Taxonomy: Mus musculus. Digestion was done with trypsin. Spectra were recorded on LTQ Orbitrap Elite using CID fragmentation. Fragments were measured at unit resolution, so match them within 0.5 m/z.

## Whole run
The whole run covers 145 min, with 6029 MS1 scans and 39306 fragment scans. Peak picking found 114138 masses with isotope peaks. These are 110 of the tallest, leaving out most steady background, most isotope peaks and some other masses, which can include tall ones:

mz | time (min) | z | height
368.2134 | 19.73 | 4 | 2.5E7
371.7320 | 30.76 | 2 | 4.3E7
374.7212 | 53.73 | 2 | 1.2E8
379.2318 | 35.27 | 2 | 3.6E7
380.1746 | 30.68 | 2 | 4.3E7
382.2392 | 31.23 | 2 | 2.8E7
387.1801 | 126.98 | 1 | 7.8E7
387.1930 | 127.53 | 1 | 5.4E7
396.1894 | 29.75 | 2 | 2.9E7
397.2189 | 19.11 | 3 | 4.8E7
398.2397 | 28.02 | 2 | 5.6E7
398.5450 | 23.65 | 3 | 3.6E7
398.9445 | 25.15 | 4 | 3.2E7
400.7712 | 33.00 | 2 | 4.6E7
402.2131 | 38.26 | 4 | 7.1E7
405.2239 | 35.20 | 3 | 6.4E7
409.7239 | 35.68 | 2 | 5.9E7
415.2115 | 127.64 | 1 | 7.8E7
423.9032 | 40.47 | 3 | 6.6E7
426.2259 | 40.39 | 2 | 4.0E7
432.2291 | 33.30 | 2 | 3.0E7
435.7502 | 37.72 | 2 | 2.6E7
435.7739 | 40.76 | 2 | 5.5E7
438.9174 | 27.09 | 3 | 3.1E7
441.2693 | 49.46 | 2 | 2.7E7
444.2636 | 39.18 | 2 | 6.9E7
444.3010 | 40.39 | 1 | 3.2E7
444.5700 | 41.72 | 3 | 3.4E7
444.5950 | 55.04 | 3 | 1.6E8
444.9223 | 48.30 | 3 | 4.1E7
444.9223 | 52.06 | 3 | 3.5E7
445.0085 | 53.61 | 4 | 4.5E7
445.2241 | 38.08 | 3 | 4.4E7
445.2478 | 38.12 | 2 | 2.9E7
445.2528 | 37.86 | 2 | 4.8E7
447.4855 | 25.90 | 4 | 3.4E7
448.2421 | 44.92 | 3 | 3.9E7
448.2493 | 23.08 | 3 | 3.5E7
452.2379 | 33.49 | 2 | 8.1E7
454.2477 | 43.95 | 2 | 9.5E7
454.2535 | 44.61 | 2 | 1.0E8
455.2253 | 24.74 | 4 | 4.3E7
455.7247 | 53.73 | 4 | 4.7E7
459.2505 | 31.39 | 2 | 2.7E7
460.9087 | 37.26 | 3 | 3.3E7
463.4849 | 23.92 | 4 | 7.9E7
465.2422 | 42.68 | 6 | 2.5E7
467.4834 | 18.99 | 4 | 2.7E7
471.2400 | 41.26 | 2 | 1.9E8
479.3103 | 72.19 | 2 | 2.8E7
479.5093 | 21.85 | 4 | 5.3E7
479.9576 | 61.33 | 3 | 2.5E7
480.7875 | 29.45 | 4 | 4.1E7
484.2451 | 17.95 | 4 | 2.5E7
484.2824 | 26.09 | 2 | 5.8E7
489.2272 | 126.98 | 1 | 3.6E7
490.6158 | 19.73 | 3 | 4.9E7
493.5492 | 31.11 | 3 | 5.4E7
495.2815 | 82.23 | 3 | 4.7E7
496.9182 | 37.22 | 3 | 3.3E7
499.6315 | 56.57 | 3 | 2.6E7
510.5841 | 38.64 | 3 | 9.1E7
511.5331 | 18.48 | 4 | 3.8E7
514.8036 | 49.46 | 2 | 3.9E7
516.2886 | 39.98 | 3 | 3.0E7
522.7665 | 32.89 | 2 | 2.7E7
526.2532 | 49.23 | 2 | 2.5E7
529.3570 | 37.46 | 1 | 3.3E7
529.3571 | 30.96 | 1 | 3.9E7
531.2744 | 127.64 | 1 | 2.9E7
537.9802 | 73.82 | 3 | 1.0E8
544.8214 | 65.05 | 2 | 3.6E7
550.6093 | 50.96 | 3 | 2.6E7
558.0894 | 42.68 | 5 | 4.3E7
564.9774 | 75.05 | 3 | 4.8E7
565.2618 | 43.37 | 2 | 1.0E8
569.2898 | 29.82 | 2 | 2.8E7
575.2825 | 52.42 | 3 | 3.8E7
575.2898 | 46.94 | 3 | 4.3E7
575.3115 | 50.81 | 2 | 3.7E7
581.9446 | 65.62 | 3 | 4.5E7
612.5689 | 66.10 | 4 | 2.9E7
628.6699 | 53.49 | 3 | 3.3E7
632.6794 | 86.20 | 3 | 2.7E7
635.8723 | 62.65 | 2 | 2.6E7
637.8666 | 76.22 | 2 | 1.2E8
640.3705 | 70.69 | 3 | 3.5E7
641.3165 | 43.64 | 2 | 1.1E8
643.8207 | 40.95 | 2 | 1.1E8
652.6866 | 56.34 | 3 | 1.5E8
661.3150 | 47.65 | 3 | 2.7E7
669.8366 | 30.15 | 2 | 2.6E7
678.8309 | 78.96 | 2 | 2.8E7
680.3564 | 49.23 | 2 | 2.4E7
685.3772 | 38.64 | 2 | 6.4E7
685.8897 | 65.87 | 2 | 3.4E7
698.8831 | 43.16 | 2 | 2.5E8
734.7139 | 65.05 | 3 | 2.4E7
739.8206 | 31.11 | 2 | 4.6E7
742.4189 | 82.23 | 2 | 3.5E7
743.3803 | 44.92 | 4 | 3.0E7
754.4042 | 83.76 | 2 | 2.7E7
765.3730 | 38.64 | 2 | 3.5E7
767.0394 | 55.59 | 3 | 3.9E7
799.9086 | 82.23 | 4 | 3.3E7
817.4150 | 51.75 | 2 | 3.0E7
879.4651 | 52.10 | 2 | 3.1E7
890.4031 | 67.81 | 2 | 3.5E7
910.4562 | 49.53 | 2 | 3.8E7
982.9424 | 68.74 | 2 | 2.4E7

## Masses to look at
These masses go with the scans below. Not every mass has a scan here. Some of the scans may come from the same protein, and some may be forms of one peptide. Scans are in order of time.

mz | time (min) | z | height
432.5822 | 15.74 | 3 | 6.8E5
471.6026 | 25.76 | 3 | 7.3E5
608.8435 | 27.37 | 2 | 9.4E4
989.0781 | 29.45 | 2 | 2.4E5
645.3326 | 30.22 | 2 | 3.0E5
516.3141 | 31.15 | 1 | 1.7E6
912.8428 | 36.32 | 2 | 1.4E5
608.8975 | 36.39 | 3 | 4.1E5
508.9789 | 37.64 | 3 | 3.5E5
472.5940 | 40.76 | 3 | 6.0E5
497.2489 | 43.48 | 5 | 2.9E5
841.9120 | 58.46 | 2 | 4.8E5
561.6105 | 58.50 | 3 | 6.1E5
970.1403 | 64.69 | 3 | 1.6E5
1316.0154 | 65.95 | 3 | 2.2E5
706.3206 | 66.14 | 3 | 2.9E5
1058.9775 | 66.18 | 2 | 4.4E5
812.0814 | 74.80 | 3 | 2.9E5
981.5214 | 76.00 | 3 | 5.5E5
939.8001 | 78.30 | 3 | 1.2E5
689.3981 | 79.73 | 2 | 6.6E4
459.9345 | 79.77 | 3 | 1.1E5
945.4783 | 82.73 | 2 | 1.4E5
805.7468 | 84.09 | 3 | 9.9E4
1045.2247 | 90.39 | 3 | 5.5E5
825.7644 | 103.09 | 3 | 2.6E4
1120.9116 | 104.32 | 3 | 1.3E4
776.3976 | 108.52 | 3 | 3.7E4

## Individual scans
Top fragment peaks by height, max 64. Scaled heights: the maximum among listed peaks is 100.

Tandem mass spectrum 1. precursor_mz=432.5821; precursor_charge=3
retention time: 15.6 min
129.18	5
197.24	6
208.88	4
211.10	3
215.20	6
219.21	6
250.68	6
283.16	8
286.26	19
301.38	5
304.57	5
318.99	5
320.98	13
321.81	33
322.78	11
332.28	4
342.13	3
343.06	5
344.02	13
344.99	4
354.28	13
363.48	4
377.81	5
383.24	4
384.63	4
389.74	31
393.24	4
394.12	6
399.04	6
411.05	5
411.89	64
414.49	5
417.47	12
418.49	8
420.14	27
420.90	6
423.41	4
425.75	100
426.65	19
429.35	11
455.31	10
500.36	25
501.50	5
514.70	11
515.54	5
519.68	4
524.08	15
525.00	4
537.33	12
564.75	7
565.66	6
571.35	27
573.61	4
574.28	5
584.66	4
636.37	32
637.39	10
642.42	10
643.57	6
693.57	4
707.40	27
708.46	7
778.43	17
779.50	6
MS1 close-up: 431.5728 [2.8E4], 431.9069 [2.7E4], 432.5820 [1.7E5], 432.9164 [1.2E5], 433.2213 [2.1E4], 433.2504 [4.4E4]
Assigned peaks:
332.28: y3 +KGK
429.35: y4 +P
500.36: y5 +A
363.48: y8(2+) +AGP
571.35: b5
642.42: b6 +A
321.81: b6(2+)
129.18: y1-H2O
778.43: b8-H2O
286.26: a3 or b5(2+)
389.74: y12(3+) or b8-H2O(2+)
501.50: y5+i
643.57: b6+i
779.50: b8-H2O+i
Possible peptides:
  EALEKAGPAPKGK (confidence 80%)
From: Actin maturation protease (Actmap, J3QPC3), if the peptide is right

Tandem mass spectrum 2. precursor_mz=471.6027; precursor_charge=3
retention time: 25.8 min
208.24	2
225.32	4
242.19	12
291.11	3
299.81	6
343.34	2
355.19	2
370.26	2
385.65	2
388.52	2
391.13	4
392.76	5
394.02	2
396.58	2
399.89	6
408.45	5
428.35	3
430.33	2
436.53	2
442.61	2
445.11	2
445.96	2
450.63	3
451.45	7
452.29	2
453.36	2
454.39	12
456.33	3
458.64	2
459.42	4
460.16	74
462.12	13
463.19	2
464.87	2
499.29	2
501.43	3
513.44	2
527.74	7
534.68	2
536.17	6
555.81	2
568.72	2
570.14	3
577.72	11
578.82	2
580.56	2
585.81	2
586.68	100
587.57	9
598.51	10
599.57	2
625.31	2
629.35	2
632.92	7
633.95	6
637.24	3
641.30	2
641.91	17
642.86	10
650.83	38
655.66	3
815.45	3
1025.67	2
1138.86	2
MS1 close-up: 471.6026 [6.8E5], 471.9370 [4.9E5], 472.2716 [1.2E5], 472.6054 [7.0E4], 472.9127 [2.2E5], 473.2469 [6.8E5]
Assigned peaks: no assignments
Possible peptides: unassigned

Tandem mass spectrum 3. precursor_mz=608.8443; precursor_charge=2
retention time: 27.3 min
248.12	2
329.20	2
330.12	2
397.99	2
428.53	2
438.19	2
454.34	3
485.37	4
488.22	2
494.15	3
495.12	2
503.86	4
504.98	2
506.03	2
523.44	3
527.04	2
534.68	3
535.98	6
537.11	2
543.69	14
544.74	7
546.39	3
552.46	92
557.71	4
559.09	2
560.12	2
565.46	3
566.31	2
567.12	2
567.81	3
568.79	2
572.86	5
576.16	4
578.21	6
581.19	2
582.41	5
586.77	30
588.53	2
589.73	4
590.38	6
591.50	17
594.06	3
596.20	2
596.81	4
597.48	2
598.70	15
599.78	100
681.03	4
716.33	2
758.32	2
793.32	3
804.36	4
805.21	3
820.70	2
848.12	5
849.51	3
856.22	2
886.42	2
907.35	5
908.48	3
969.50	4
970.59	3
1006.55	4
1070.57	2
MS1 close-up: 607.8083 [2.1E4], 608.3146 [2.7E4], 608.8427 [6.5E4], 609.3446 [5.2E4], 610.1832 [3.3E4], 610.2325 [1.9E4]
Assigned peaks:
248.12: y2 +TK
523.44: y4 +FQ
793.32: y6 +NR
907.35: y7 +N
1006.55: y8 +V
552.46: y9(2+) +P
969.50: b8
1070.57: b9 +T
543.69: y9-H2O(2+) or y9-NH3(2+)
599.78: prec-H2O(2+)
908.48: y7+i
Possible peptides:
  IPVNNRFQTK (confidence 99%)
From: Dihydrolipoyl dehydrogenase, mitochondrial (Dld, O08749)

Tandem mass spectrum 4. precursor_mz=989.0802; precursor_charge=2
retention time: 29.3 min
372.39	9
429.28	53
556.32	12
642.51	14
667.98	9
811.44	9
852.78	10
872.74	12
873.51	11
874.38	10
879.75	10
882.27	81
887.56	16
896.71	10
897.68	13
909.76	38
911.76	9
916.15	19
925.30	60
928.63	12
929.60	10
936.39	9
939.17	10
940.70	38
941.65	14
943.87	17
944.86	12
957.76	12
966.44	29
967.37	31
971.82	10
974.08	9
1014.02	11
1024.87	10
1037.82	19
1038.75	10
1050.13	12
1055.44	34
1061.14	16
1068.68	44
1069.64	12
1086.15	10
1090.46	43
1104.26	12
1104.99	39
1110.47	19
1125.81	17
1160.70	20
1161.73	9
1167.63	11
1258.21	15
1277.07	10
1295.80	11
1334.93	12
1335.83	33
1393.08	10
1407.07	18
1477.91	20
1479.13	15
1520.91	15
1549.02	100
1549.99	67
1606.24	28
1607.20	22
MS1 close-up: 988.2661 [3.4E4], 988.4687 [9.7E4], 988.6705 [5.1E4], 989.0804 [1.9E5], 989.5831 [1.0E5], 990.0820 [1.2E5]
Assigned peaks:
429.28: y3 +PK[+57.0215]K
642.51: y6 +AAA
909.76: y9 +PAV
1037.82: y10 +K
1295.80: y12 +EE
882.27: y16(2+)
811.44: b7
940.70: b8 +E
1068.68: b9 +K
1335.83: b12 +PAV
1407.07: b13 +A
1477.91: b14 +A
1549.02: b15 +A
941.65: b8+i
1038.75: y10+i
1069.64: b9+i
1549.99: b15+i
Possible peptides:
  TIPITREEKPAVAAAPK[+57.0215]K (confidence 65%)
  TIPITREEKPAVAAAPKK[+57.0215] (confidence 10%)
Localization is not certain.
From: Alpha-crystallin B chain (Cryab, P23927), if the peptide is right

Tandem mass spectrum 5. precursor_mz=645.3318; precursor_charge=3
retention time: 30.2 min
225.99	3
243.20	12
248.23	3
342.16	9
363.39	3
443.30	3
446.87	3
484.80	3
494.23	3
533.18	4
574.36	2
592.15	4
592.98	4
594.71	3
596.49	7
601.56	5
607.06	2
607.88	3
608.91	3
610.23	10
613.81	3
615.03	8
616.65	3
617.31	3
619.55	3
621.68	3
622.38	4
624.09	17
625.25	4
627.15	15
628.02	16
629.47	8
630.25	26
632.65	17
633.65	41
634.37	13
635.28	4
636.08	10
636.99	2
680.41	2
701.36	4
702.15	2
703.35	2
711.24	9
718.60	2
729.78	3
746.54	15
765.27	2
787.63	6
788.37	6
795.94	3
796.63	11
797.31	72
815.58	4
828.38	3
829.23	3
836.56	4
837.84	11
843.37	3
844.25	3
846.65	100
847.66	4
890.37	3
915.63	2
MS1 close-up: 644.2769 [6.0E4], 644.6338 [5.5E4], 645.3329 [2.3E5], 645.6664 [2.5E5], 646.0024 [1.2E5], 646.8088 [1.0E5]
Assigned peaks:
248.23: y2 +TK
703.35: y6
711.24: y13(2+)
746.54: y14(2+) +A
797.31: y15(2+) +T
846.65: y16(2+) +V
243.20: b2 +NQ
342.16: b3 +V
443.30: b4 +T
Possible peptides:
  NQVTATK[+57.0215]ADGSTQVIDTK (confidence 40%)
  NQVTATKAD[+57.0215]GSTQVIDTK (confidence 20%)
  NQVTATKADGSTQVID[+57.0215]TK (confidence 10%)
Localization is not certain.
From: Dihydrolipoyl dehydrogenase, mitochondrial (Dld, O08749), if the peptide is right

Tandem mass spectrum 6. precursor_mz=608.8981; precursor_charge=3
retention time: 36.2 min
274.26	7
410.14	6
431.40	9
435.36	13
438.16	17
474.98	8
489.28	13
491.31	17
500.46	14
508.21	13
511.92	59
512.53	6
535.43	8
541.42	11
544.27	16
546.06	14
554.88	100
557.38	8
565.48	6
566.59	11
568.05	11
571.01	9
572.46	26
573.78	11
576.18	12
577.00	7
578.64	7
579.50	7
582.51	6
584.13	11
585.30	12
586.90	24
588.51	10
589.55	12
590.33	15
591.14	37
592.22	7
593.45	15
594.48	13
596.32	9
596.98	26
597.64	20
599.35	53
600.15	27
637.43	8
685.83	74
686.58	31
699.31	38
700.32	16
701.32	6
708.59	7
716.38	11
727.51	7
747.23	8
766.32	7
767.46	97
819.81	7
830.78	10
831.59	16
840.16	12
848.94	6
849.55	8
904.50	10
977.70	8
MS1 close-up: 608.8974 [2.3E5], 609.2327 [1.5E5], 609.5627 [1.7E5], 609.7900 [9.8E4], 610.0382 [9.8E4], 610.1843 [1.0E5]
Assigned peaks:
435.36: y3 +C[+57.0215]QK
572.46: y4 +H
431.40: y6(2+) +C[+57.0215]E
474.98: y7(2+) +S
554.88: y8(2+) +C[+57.0215]
685.83: y10(2+) +FD
767.46: y11(2+) +Y
511.92: y11(3+)
848.94: y12(2+) +Y
274.26: b2-H2O
438.16: b3-NH3
585.30: b4-NH3
699.31: b5-H2O
700.32: b5-H2O+i
Possible peptides:
  QYYFDC[+57.0215]SC[+57.0215]EHC[+57.0215]QK (confidence 99%)
From: Histone-lysine N-methyltransferase Smyd1 (Smyd1, P97443)

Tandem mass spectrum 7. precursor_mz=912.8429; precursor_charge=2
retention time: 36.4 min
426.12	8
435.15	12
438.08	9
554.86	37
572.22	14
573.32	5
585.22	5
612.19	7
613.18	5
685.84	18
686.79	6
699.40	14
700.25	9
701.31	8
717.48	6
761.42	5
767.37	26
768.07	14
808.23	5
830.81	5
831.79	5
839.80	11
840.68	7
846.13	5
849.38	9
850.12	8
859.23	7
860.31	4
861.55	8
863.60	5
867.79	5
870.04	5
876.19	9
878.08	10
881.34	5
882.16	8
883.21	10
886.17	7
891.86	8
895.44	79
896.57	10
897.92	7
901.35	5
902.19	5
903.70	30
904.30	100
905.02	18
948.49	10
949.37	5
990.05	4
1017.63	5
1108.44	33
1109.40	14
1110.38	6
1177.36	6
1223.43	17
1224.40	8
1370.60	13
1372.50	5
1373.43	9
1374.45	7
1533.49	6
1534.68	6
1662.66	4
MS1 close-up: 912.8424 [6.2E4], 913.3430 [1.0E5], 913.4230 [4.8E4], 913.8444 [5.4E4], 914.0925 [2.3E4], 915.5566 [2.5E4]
Same neutral mass as scan 6, at another charge and at about the same time. Recurring here: that scan's y3, y4, y8(2+), y10(2+) and y11(2+).
Assigned peaks:
435.15: y3 +C[+57.0215]QK
572.22: y4 +H
948.49: y7 +SC[+57.0215]E
1108.44: y8 +C[+57.0215]
554.86: y8(2+)
1223.43: y9 +D
612.19: y9(2+)
1370.60: y10 +F
685.84: y10(2+)
767.37: y11(2+) +Y
717.48: b5
438.08: b3-NH3
585.22: b4-NH3
699.40: b5-H2O
859.23: b6-H2O
1372.50: b10-H2O
1373.43: b10-NH3
839.80: b12(2+) or y12-H2O(2+)
903.70: prec-H2O(2+)
573.32: y4+i
949.37: y7+i
1109.40: y8+i
1224.40: y9+i
1374.45: b10-NH3+i
Possible peptides:
  QYYFDC[+57.0215]SC[+57.0215]EHC[+57.0215]QK (confidence 99%)
From: Histone-lysine N-methyltransferase Smyd1 (Smyd1, P97443)

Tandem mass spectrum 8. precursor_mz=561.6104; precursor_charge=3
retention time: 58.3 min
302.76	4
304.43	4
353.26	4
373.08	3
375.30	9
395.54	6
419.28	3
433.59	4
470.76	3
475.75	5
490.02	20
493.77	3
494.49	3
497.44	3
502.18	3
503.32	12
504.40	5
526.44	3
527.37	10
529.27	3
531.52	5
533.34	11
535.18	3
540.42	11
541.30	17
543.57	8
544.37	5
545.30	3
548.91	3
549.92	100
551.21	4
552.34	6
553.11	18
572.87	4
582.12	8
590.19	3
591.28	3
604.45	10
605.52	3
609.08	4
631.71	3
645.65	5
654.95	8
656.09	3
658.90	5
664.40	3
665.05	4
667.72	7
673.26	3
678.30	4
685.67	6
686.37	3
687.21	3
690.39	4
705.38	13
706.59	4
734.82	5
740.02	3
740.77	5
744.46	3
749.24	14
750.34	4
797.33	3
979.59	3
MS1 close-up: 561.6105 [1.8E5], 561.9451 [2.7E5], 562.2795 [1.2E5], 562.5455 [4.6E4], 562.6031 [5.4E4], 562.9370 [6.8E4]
Assigned peaks:
375.30: y3 +AER
503.32: y4 +Q
604.45: y5 +T
705.38: y6 +T
749.24: y12(2+)
490.02: b8(2+)
654.95: b11(2+) +TTQ
504.40: y4+i
Possible peptides:
  ADYVREMLTTQAER (confidence 99%)
From: Myosin regulatory light chain 2, ventricular/cardiac muscle isoform (Myl2, P51667)

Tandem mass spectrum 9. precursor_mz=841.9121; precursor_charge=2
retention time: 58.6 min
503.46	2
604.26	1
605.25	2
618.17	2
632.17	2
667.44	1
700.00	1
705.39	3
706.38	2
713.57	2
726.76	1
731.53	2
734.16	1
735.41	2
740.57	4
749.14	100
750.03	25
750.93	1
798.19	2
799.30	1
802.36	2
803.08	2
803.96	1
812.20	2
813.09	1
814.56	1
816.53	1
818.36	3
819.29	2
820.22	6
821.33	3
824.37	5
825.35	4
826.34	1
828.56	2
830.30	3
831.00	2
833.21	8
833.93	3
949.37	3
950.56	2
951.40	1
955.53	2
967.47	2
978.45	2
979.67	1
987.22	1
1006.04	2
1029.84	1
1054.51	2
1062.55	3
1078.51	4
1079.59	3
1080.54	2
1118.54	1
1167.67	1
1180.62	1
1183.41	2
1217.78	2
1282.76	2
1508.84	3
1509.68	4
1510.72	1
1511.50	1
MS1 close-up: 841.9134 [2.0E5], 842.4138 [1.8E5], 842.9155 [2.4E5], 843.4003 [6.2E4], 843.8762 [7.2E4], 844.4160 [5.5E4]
Assigned peaks:
705.39: y6
818.36: y7 +L
949.37: y8 +M
1078.51: y9 +E
749.14: y12(2+) +YVR
1508.84: b13
1062.55: b9-NH3
833.21: prec-H2O(2+)
819.29: y7+i
1509.68: b13+i
Possible peptides:
  ADYVREMLTTQAER (confidence 99%)
From: Myosin regulatory light chain 2, ventricular/cardiac muscle isoform (Myl2, P51667)

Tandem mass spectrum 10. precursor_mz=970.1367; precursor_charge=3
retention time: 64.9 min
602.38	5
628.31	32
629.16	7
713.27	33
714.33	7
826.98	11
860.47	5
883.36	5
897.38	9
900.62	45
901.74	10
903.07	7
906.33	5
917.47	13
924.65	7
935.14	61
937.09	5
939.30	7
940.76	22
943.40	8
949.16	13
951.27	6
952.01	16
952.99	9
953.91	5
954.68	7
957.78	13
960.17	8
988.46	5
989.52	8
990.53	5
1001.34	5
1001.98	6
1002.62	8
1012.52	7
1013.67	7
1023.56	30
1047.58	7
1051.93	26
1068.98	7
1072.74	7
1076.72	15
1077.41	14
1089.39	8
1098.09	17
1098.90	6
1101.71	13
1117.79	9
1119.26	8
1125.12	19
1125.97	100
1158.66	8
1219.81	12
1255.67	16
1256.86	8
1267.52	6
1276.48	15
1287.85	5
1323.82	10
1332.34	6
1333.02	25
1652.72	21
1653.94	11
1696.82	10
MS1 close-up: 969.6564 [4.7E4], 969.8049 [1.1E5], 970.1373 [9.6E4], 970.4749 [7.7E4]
Assigned peaks:
1158.66: y10
1255.67: y11 +P
628.31: y11(2+)
1001.34: y18(2+)
1098.09: y20(2+) +PP
924.65: b17(2+)
1219.81: b22(2+)
713.27: y6-H2O
988.46: b9-NH3
1089.39: b20(2+) or y20-H2O(2+)
1276.48: b12-H2O or b23(2+)
1333.02: y24(2+) or b24(2+)
1256.86: y11+i
Possible peptides:
  [+43.0058]-AEGERQPPPDSSEETPPTTQNFIIPK (confidence 30%)
From: Serine/threonine-protein phosphatase 2A activator (Ptpa, P58389), if the peptide is right

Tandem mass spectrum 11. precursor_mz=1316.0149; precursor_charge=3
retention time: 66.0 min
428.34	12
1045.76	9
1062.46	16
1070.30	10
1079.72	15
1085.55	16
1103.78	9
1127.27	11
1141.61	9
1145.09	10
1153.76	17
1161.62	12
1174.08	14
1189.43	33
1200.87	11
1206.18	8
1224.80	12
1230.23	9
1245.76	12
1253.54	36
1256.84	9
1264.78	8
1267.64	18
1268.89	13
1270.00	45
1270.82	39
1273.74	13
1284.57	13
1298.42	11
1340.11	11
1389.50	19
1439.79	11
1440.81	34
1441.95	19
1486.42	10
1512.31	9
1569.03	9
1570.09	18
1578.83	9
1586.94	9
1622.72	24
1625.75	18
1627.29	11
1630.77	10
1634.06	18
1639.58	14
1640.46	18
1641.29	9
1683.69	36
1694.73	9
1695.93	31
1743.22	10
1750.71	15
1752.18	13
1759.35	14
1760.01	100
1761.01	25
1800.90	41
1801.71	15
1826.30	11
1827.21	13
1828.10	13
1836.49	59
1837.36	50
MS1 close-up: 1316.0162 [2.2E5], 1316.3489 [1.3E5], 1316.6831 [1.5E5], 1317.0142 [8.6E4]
Assigned peaks:
428.34: y4
1440.81: y14
1569.03: y15 +K
1045.76: y20(2+)
1127.27: y21(2+) +Y
1683.69: y31(2+)
1800.90: y33(2+) +AY
1836.49: y34(2+) +A
1224.80: y34(3+)
1062.46: b18(2+)
1189.43: b21(2+) +ALA
1253.54: b22(2+) +K
1340.11: b24(2+) +GD
1389.50: b25(2+) +V
1439.79: b26(2+) +T
1639.58: b30(2+)
1695.93: b31(2+) +L
1760.01: b32(2+) +Q
1206.18: b33(3+) +P
1267.64: b35(3+) +AL
1145.09: b20-H2O(2+)
1441.95: y14+i
Possible peptides:
  HHAAYVN[+0.9840]NLNATEEKYHEALAKGDVTTQVALQPALK (confidence 30%)
  HHAAYVNN[+0.9840]LNATEEKYHEALAKGDVTTQVALQPALK (confidence 25%)
  HHAAYVNNLN[+0.9840]ATEEKYHEALAKGDVTTQVALQPALK (confidence 25%)
Localization is not certain.
From: Superoxide dismutase [Mn], mitochondrial (Sod2, P09671), if the peptide is right

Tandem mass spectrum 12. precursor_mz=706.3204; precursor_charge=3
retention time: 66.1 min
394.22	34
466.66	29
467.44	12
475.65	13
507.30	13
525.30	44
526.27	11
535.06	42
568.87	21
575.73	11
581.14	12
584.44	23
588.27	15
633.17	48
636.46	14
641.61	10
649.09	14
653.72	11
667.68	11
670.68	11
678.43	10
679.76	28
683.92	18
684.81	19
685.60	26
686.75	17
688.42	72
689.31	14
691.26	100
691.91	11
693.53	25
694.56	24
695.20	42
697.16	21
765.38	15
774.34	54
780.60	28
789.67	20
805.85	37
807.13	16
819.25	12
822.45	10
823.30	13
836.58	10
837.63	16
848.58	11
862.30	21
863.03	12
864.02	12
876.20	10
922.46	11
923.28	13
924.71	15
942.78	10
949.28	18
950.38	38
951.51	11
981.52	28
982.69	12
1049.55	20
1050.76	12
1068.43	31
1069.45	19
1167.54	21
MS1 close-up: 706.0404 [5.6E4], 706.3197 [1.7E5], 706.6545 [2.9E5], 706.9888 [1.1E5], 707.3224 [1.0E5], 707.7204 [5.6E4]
Assigned peaks:
394.22: y3 +C[+57.0215]SK
507.30: y4 +I
636.46: y5 +E
981.52: y8 +GC[+57.0215]Q
1068.43: y9 +S
535.06: y9(2+)
1167.54: y10 +V
584.44: y10(2+)
684.81: y12(2+) +SI
922.46: y17(2+)
950.38: b9
1049.55: b10 +V
525.30: b10(2+)
568.87: b11(2+) +S
805.85: b15(2+)
951.51: b9+i
982.69: y8+i
1069.45: y9+i
Possible peptides:
  LC[+57.0215]GSGFQSIVSGC[+57.0215]QEIC[+57.0215]SK (confidence 99%)
From: 3-ketoacyl-CoA thiolase, mitochondrial (Acaa2, Q8BWT1)

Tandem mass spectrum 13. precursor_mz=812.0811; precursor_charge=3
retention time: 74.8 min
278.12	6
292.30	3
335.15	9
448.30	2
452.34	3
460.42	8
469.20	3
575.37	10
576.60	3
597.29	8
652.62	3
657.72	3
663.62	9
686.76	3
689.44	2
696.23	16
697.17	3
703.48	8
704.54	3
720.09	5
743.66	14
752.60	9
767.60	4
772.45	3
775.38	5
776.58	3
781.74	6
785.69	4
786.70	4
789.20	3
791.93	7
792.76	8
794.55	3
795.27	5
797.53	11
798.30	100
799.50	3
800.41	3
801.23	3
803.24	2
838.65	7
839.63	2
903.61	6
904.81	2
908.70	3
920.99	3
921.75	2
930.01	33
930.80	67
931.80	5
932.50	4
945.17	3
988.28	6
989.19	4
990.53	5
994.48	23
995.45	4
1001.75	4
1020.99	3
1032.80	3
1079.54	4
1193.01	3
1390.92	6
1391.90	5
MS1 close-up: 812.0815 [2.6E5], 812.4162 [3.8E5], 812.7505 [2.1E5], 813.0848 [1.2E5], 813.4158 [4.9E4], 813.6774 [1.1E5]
Assigned peaks:
460.42: y4
575.37: y5 +D
703.48: y6 +K
903.61: y8 +SL
452.34: y8(2+)
696.23: y12(2+)
752.60: y13(2+) +L
930.01: y16(2+) +PEE
994.48: y17(2+) +K
278.12: b2 +[+43.0058]-YA
335.15: b3 +G
448.30: b4 +L
930.80: b16(2+)
988.28: b17(2+) +D
743.66: y20(3+) or y13-H2O(2+)
704.54: y6+i
904.81: y8+i
Possible peptides:
  [+43.0058]-YAGLKPEELPTC[+57.0215]ESLKDTIAR (confidence 85%)
From: Phosphoglycerate mutase 2 (Pgam2, O70250)

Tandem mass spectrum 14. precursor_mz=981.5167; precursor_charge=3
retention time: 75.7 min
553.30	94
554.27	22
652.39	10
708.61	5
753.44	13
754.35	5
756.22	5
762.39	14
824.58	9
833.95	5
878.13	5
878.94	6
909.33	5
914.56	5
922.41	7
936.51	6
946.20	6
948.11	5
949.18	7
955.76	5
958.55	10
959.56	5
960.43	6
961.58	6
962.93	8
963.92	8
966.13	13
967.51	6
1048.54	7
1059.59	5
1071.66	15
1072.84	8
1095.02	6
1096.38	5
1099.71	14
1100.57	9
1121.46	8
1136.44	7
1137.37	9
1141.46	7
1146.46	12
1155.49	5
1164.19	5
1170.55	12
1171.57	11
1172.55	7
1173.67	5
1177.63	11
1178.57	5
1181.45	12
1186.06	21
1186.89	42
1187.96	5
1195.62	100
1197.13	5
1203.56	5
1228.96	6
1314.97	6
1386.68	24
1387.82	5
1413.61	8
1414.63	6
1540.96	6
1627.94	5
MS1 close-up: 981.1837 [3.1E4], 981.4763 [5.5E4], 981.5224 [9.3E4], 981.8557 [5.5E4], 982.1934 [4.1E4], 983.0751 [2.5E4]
Assigned peaks:
553.30: y5
652.39: y6 +V
753.44: y7 +T
824.58: y8 +A
1099.71: y10 +DC[+57.0215]
1170.55: y11 +A
878.94: y16(2+)
936.51: y17(2+) +D
762.39: b6
958.55: b8 +PV
1071.66: b9 +I
922.41: b16(2+)
1146.46: b20(2+)
1195.62: b21(2+) +V
967.51: y9-NH3
1137.37: b20-H2O(2+) or b20-NH3(2+)
554.27: y5+i
754.35: y7+i
959.56: b8+i
1072.84: b9+i
1100.57: y10+i
Possible peptides:
  VTLEYRPVIDKTLN[+0.9840]EADC[+57.0215]ATVPPAIR (confidence 85%)
From: Succinate dehydrogenase [ubiquinone] flavoprotein subunit, mitochondrial (Sdha, Q8K2B3)

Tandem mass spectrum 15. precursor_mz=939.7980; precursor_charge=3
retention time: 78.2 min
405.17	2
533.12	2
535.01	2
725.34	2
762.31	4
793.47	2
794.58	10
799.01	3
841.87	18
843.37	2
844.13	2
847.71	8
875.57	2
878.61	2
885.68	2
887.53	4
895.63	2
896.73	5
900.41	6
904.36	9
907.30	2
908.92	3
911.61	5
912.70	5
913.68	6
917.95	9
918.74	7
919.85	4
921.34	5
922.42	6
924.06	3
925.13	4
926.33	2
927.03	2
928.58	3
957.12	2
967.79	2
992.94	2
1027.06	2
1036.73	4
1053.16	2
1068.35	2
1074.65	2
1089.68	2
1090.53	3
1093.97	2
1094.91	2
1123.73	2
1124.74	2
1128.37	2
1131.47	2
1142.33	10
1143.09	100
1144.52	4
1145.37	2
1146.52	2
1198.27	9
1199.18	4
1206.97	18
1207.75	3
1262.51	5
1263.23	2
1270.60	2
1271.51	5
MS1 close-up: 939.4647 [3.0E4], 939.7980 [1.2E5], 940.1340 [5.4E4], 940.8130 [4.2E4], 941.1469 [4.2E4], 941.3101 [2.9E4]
Assigned peaks:
794.58: y14(2+)
900.41: y16(2+) +LV
957.12: y17(2+) +L
1143.09: y20(2+) +PDC[+57.0215]
1206.97: y21(2+) +Q
1198.27: y21-H2O(2+)
841.87: y22-H2O(3+)
1270.60: b11-NH3
Possible peptides:
  YLQQPDC[+57.0215]LLVGTNMDNRLPLEN[+0.9840]GR (confidence 70%)
  YLQQPDC[+57.0215]LLVGTN[+0.9840]MDNRLPLENGR (confidence 10%)
  YLQQPDC[+57.0215]LLVGTNMDN[+0.9840]RLPLENGR (confidence 5%)
Localization is not certain.
From: Glycerol-3-phosphate phosphatase (Pgp, Q8CHP8)

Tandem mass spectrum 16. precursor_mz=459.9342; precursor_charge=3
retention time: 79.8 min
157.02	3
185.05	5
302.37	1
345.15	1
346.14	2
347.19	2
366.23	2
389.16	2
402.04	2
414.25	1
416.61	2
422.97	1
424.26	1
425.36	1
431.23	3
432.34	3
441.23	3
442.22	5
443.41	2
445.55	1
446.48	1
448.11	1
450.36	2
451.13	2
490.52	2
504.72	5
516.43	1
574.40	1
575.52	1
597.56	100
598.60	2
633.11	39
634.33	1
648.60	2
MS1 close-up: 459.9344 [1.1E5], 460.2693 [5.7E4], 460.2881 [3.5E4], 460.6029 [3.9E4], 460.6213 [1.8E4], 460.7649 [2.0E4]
Assigned peaks:
597.56: y9(2+)
633.11: y10(2+) +A
185.05: b2 +IA
442.22: y4-H2O
157.02: a2
443.41: y4-H2O+i
Possible peptides:
  IAWYLRDLISK (confidence 99%)
From: Delta(3,5)-Delta(2,4)-dienoyl-CoA isomerase, mitochondrial (Ech1, O35459)

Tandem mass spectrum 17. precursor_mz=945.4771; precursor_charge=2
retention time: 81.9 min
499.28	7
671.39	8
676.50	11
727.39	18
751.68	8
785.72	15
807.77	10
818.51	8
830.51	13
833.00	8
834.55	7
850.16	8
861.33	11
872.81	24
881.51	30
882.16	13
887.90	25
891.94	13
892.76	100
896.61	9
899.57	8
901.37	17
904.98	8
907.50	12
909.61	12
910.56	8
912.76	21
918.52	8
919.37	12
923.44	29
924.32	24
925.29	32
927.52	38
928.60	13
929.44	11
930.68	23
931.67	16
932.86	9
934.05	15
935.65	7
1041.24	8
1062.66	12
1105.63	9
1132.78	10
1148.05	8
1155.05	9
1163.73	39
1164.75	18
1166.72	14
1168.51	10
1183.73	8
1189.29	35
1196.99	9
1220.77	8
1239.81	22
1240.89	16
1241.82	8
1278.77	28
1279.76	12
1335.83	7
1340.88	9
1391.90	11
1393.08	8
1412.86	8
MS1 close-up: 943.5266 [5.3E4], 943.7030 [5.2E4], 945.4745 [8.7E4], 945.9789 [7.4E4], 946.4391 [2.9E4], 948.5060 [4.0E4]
Assigned peaks:
676.50: y5
892.76: y7 +SE
1062.66: y9 +GL
1163.73: y10 +T
1278.77: y11 +D
1391.90: y12 +I
833.00: y14(2+) +SW
881.51: y15(2+) +P
499.28: b4
727.39: b6 +ID
751.68: b13(2+)
1164.75: y10+i
1279.76: y11+i
1393.08: y12+i
Possible peptides:
  [+57.0215]-APSWIDTGLSEMRLEK (confidence 70%)
From: Alpha-crystallin B chain (Cryab, P23927), if the peptide is right

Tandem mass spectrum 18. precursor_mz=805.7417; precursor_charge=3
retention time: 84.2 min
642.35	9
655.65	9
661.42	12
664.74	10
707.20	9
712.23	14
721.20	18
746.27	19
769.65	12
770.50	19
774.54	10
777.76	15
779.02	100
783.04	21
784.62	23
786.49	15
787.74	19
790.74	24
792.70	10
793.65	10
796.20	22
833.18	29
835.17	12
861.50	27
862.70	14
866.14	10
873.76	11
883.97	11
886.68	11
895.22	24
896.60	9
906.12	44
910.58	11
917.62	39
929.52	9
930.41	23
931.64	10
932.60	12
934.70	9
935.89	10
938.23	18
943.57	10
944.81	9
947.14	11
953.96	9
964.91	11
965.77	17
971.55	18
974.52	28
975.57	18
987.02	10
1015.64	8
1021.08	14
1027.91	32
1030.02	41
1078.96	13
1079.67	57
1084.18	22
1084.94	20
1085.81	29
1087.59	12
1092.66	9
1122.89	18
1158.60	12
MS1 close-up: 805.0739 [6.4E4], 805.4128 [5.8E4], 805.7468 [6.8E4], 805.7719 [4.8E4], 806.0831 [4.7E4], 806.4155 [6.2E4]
Assigned peaks:
746.27: y6
861.50: y7 +D
974.52: y8 +I
1087.59: y9 +L
1158.60: y10 +A
1015.64: b8
1021.08: b17(2+)
1085.81: b18(2+) +E
642.35: b5 or y5-NH3
975.57: y8+i
Possible peptides:
  RQNKDLMELQ[+0.9840]ALIDSHFEAR (confidence 65%)
  RQN[+0.9840]KDLMELQALIDSHFEAR (confidence 20%)
  RQ[+0.9840]NKDLMELQALIDSHFEAR (confidence 10%)
Localization is not certain.
From: Troponin T, fast skeletal muscle (Tnnt3, Q9QZ47)

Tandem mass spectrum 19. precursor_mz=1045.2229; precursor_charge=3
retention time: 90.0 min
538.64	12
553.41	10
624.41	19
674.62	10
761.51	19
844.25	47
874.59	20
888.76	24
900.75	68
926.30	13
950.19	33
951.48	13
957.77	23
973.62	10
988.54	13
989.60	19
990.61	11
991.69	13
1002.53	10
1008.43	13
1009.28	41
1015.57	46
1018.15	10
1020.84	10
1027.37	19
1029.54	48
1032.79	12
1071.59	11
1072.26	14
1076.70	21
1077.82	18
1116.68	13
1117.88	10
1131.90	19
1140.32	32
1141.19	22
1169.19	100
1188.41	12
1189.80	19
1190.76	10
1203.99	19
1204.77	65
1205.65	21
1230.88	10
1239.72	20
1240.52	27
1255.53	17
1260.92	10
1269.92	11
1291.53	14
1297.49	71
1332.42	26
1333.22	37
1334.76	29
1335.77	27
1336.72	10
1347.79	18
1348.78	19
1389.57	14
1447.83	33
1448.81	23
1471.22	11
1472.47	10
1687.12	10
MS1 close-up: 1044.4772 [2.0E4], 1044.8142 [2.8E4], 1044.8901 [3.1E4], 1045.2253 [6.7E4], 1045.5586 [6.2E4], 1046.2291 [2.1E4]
Assigned peaks: no assignments
Possible peptides: no confident match

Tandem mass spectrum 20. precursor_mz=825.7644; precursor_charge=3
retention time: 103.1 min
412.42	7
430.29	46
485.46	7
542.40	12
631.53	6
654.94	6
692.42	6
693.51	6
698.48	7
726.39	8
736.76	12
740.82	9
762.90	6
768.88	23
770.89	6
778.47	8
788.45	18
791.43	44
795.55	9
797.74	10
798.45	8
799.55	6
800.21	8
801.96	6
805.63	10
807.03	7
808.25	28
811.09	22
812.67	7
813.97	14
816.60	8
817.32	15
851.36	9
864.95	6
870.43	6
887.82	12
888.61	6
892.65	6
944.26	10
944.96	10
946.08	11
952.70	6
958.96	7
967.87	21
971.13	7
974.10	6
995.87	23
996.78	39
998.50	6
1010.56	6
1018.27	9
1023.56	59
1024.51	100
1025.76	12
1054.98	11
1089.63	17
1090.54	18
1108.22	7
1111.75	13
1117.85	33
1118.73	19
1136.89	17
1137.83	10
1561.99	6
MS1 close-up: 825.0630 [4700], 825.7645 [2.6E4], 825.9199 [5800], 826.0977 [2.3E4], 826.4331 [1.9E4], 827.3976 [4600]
Assigned peaks: no assignments
Possible peptides: no confident match

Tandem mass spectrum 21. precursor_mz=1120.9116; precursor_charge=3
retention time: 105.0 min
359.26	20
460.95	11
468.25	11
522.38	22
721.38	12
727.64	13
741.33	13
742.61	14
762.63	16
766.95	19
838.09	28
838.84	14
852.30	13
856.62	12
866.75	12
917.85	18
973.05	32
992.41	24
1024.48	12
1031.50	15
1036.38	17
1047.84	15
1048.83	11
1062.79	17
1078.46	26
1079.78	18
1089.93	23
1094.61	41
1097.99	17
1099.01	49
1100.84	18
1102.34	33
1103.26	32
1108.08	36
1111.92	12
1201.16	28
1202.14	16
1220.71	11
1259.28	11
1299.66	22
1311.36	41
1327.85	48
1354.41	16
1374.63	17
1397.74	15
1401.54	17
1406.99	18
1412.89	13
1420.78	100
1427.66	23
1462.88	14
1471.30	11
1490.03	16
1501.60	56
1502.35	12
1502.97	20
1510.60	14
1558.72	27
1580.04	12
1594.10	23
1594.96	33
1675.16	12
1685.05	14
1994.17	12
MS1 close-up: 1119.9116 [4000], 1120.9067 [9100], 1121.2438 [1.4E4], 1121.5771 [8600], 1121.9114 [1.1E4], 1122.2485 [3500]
Assigned peaks:
359.26: y3 +LAR
522.38: y4 +Y
1299.66: y12
1099.01: y21(2+)
468.25: b10(2+)
1031.50: b21(2+)
1501.60: b30(2+)
1558.72: b31(2+) +L
1594.10: b32(2+) +A
1462.88: b15-H2O
838.09: b17-H2O(2+)
973.05: b20-H2O(2+)
741.33: b8 or b15(2+)
1580.04: b16 or y31-NH3(2+)
Possible peptides:
  [+43.0058]-AALSAGKVPPETIDSVIVGNVMQSSSDAAYLAR (confidence 40%)
From: 3-ketoacyl-CoA thiolase, mitochondrial (Acaa2, Q8BWT1), if the peptide is right

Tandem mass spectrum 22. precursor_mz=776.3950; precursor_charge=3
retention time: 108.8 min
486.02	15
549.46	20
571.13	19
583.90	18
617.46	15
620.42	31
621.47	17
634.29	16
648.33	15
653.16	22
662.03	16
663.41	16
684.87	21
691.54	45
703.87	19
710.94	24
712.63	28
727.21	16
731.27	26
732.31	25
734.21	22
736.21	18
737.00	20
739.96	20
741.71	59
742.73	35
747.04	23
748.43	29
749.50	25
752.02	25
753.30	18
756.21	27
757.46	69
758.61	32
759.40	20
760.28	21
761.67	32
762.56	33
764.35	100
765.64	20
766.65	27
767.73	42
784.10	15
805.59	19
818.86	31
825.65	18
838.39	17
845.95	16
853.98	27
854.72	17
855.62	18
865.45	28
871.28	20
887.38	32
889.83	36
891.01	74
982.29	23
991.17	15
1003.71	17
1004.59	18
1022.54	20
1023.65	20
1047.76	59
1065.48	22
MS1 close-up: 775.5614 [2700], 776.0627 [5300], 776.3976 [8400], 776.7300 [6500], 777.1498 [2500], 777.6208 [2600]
Assigned peaks:
549.46: y5
620.42: y6 +A
691.54: y7 +A
1022.54: y10 +FAL
734.21: b6
762.56: b14(2+)
818.86: b15(2+) +L
889.83: b17(2+) +AA
1047.76: b20(2+) +DIS
854.72: b16(2+) or y17(2+)
621.47: y6+i
Possible peptides:
  VFQ[+0.9840]DKDAMLNAAFALAADISSK (confidence 40%)
  VFQDKDAMLN[+0.9840]AAFALAADISSK (confidence 30%)
  VFQDKDAMLNAAFALAADISSK isolated at M+1 (confidence 20%)
From: Delta(3,5)-Delta(2,4)-dienoyl-CoA isomerase, mitochondrial (Ech1, O35459)

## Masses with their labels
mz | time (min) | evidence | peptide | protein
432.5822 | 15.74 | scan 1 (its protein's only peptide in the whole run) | EALEKAGPAPKGK (uncertain) | Actmap, if the peptide is right (rests on one peptide)
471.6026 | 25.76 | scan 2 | unknown | -
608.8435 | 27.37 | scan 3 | IPVNNRFQTK | Dld
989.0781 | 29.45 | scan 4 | TIPITREEKPAVAAAPK[+57.0215]K (uncertain) | Cryab, if the peptide is right
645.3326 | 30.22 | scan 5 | NQVTATK[+57.0215]ADGSTQVIDTK (only a guess) | Dld, if the peptide is right
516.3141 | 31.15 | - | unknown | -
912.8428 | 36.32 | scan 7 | QYYFDC[+57.0215]SC[+57.0215]EHC[+57.0215]QK | Smyd1
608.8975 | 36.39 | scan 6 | QYYFDC[+57.0215]SC[+57.0215]EHC[+57.0215]QK | Smyd1
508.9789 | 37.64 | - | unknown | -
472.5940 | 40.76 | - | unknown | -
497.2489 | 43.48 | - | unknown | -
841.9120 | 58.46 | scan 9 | ADYVREMLTTQAER | Myl2
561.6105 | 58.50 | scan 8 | ADYVREMLTTQAER | Myl2
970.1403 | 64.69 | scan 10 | [+43.0058]-AEGERQPPPDSSEETPPTTQNFIIPK (only a guess) | Ptpa, if the peptide is right
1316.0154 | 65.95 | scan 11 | HHAAYVN[+0.9840]NLNATEEKYHEALAKGDVTTQVALQPALK (only a guess) | Sod2, if the peptide is right
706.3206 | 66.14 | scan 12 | LC[+57.0215]GSGFQSIVSGC[+57.0215]QEIC[+57.0215]SK | Acaa2
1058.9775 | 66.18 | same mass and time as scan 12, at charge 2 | LC[+57.0215]GSGFQSIVSGC[+57.0215]QEIC[+57.0215]SK | Acaa2
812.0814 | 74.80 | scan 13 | [+43.0058]-YAGLKPEELPTC[+57.0215]ESLKDTIAR | Pgam2
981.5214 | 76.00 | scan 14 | VTLEYRPVIDKTLN[+0.9840]EADC[+57.0215]ATVPPAIR | Sdha
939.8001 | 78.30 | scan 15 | YLQQPDC[+57.0215]LLVGTNMDNRLPLEN[+0.9840]GR (site uncertain) | Pgp
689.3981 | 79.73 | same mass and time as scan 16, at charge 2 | IAWYLRDLISK | Ech1
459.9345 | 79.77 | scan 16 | IAWYLRDLISK | Ech1
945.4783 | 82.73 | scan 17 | [+57.0215]-APSWIDTGLSEMRLEK (uncertain) | Cryab, if the peptide is right
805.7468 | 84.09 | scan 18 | RQNKDLMELQ[+0.9840]ALIDSHFEAR (site uncertain) | Tnnt3
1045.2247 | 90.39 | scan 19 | unknown | -
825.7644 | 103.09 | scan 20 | unknown | -
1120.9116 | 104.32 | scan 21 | [+43.0058]-AALSAGKVPPETIDSVIVGNVMQSSSDAAYLAR (only a guess) | Acaa2, if the peptide is right
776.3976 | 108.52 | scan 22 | VFQ[+0.9840]DKDAMLNAAFALAADISSK (modification uncertain) | Ech1

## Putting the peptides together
- Scans 16 and 22: 2 peptides of Delta(3,5)-Delta(2,4)-dienoyl-CoA isomerase, mitochondrial (Ech1, O35459). These scans cover residues 137-147 and 245-266 of its 327 residues.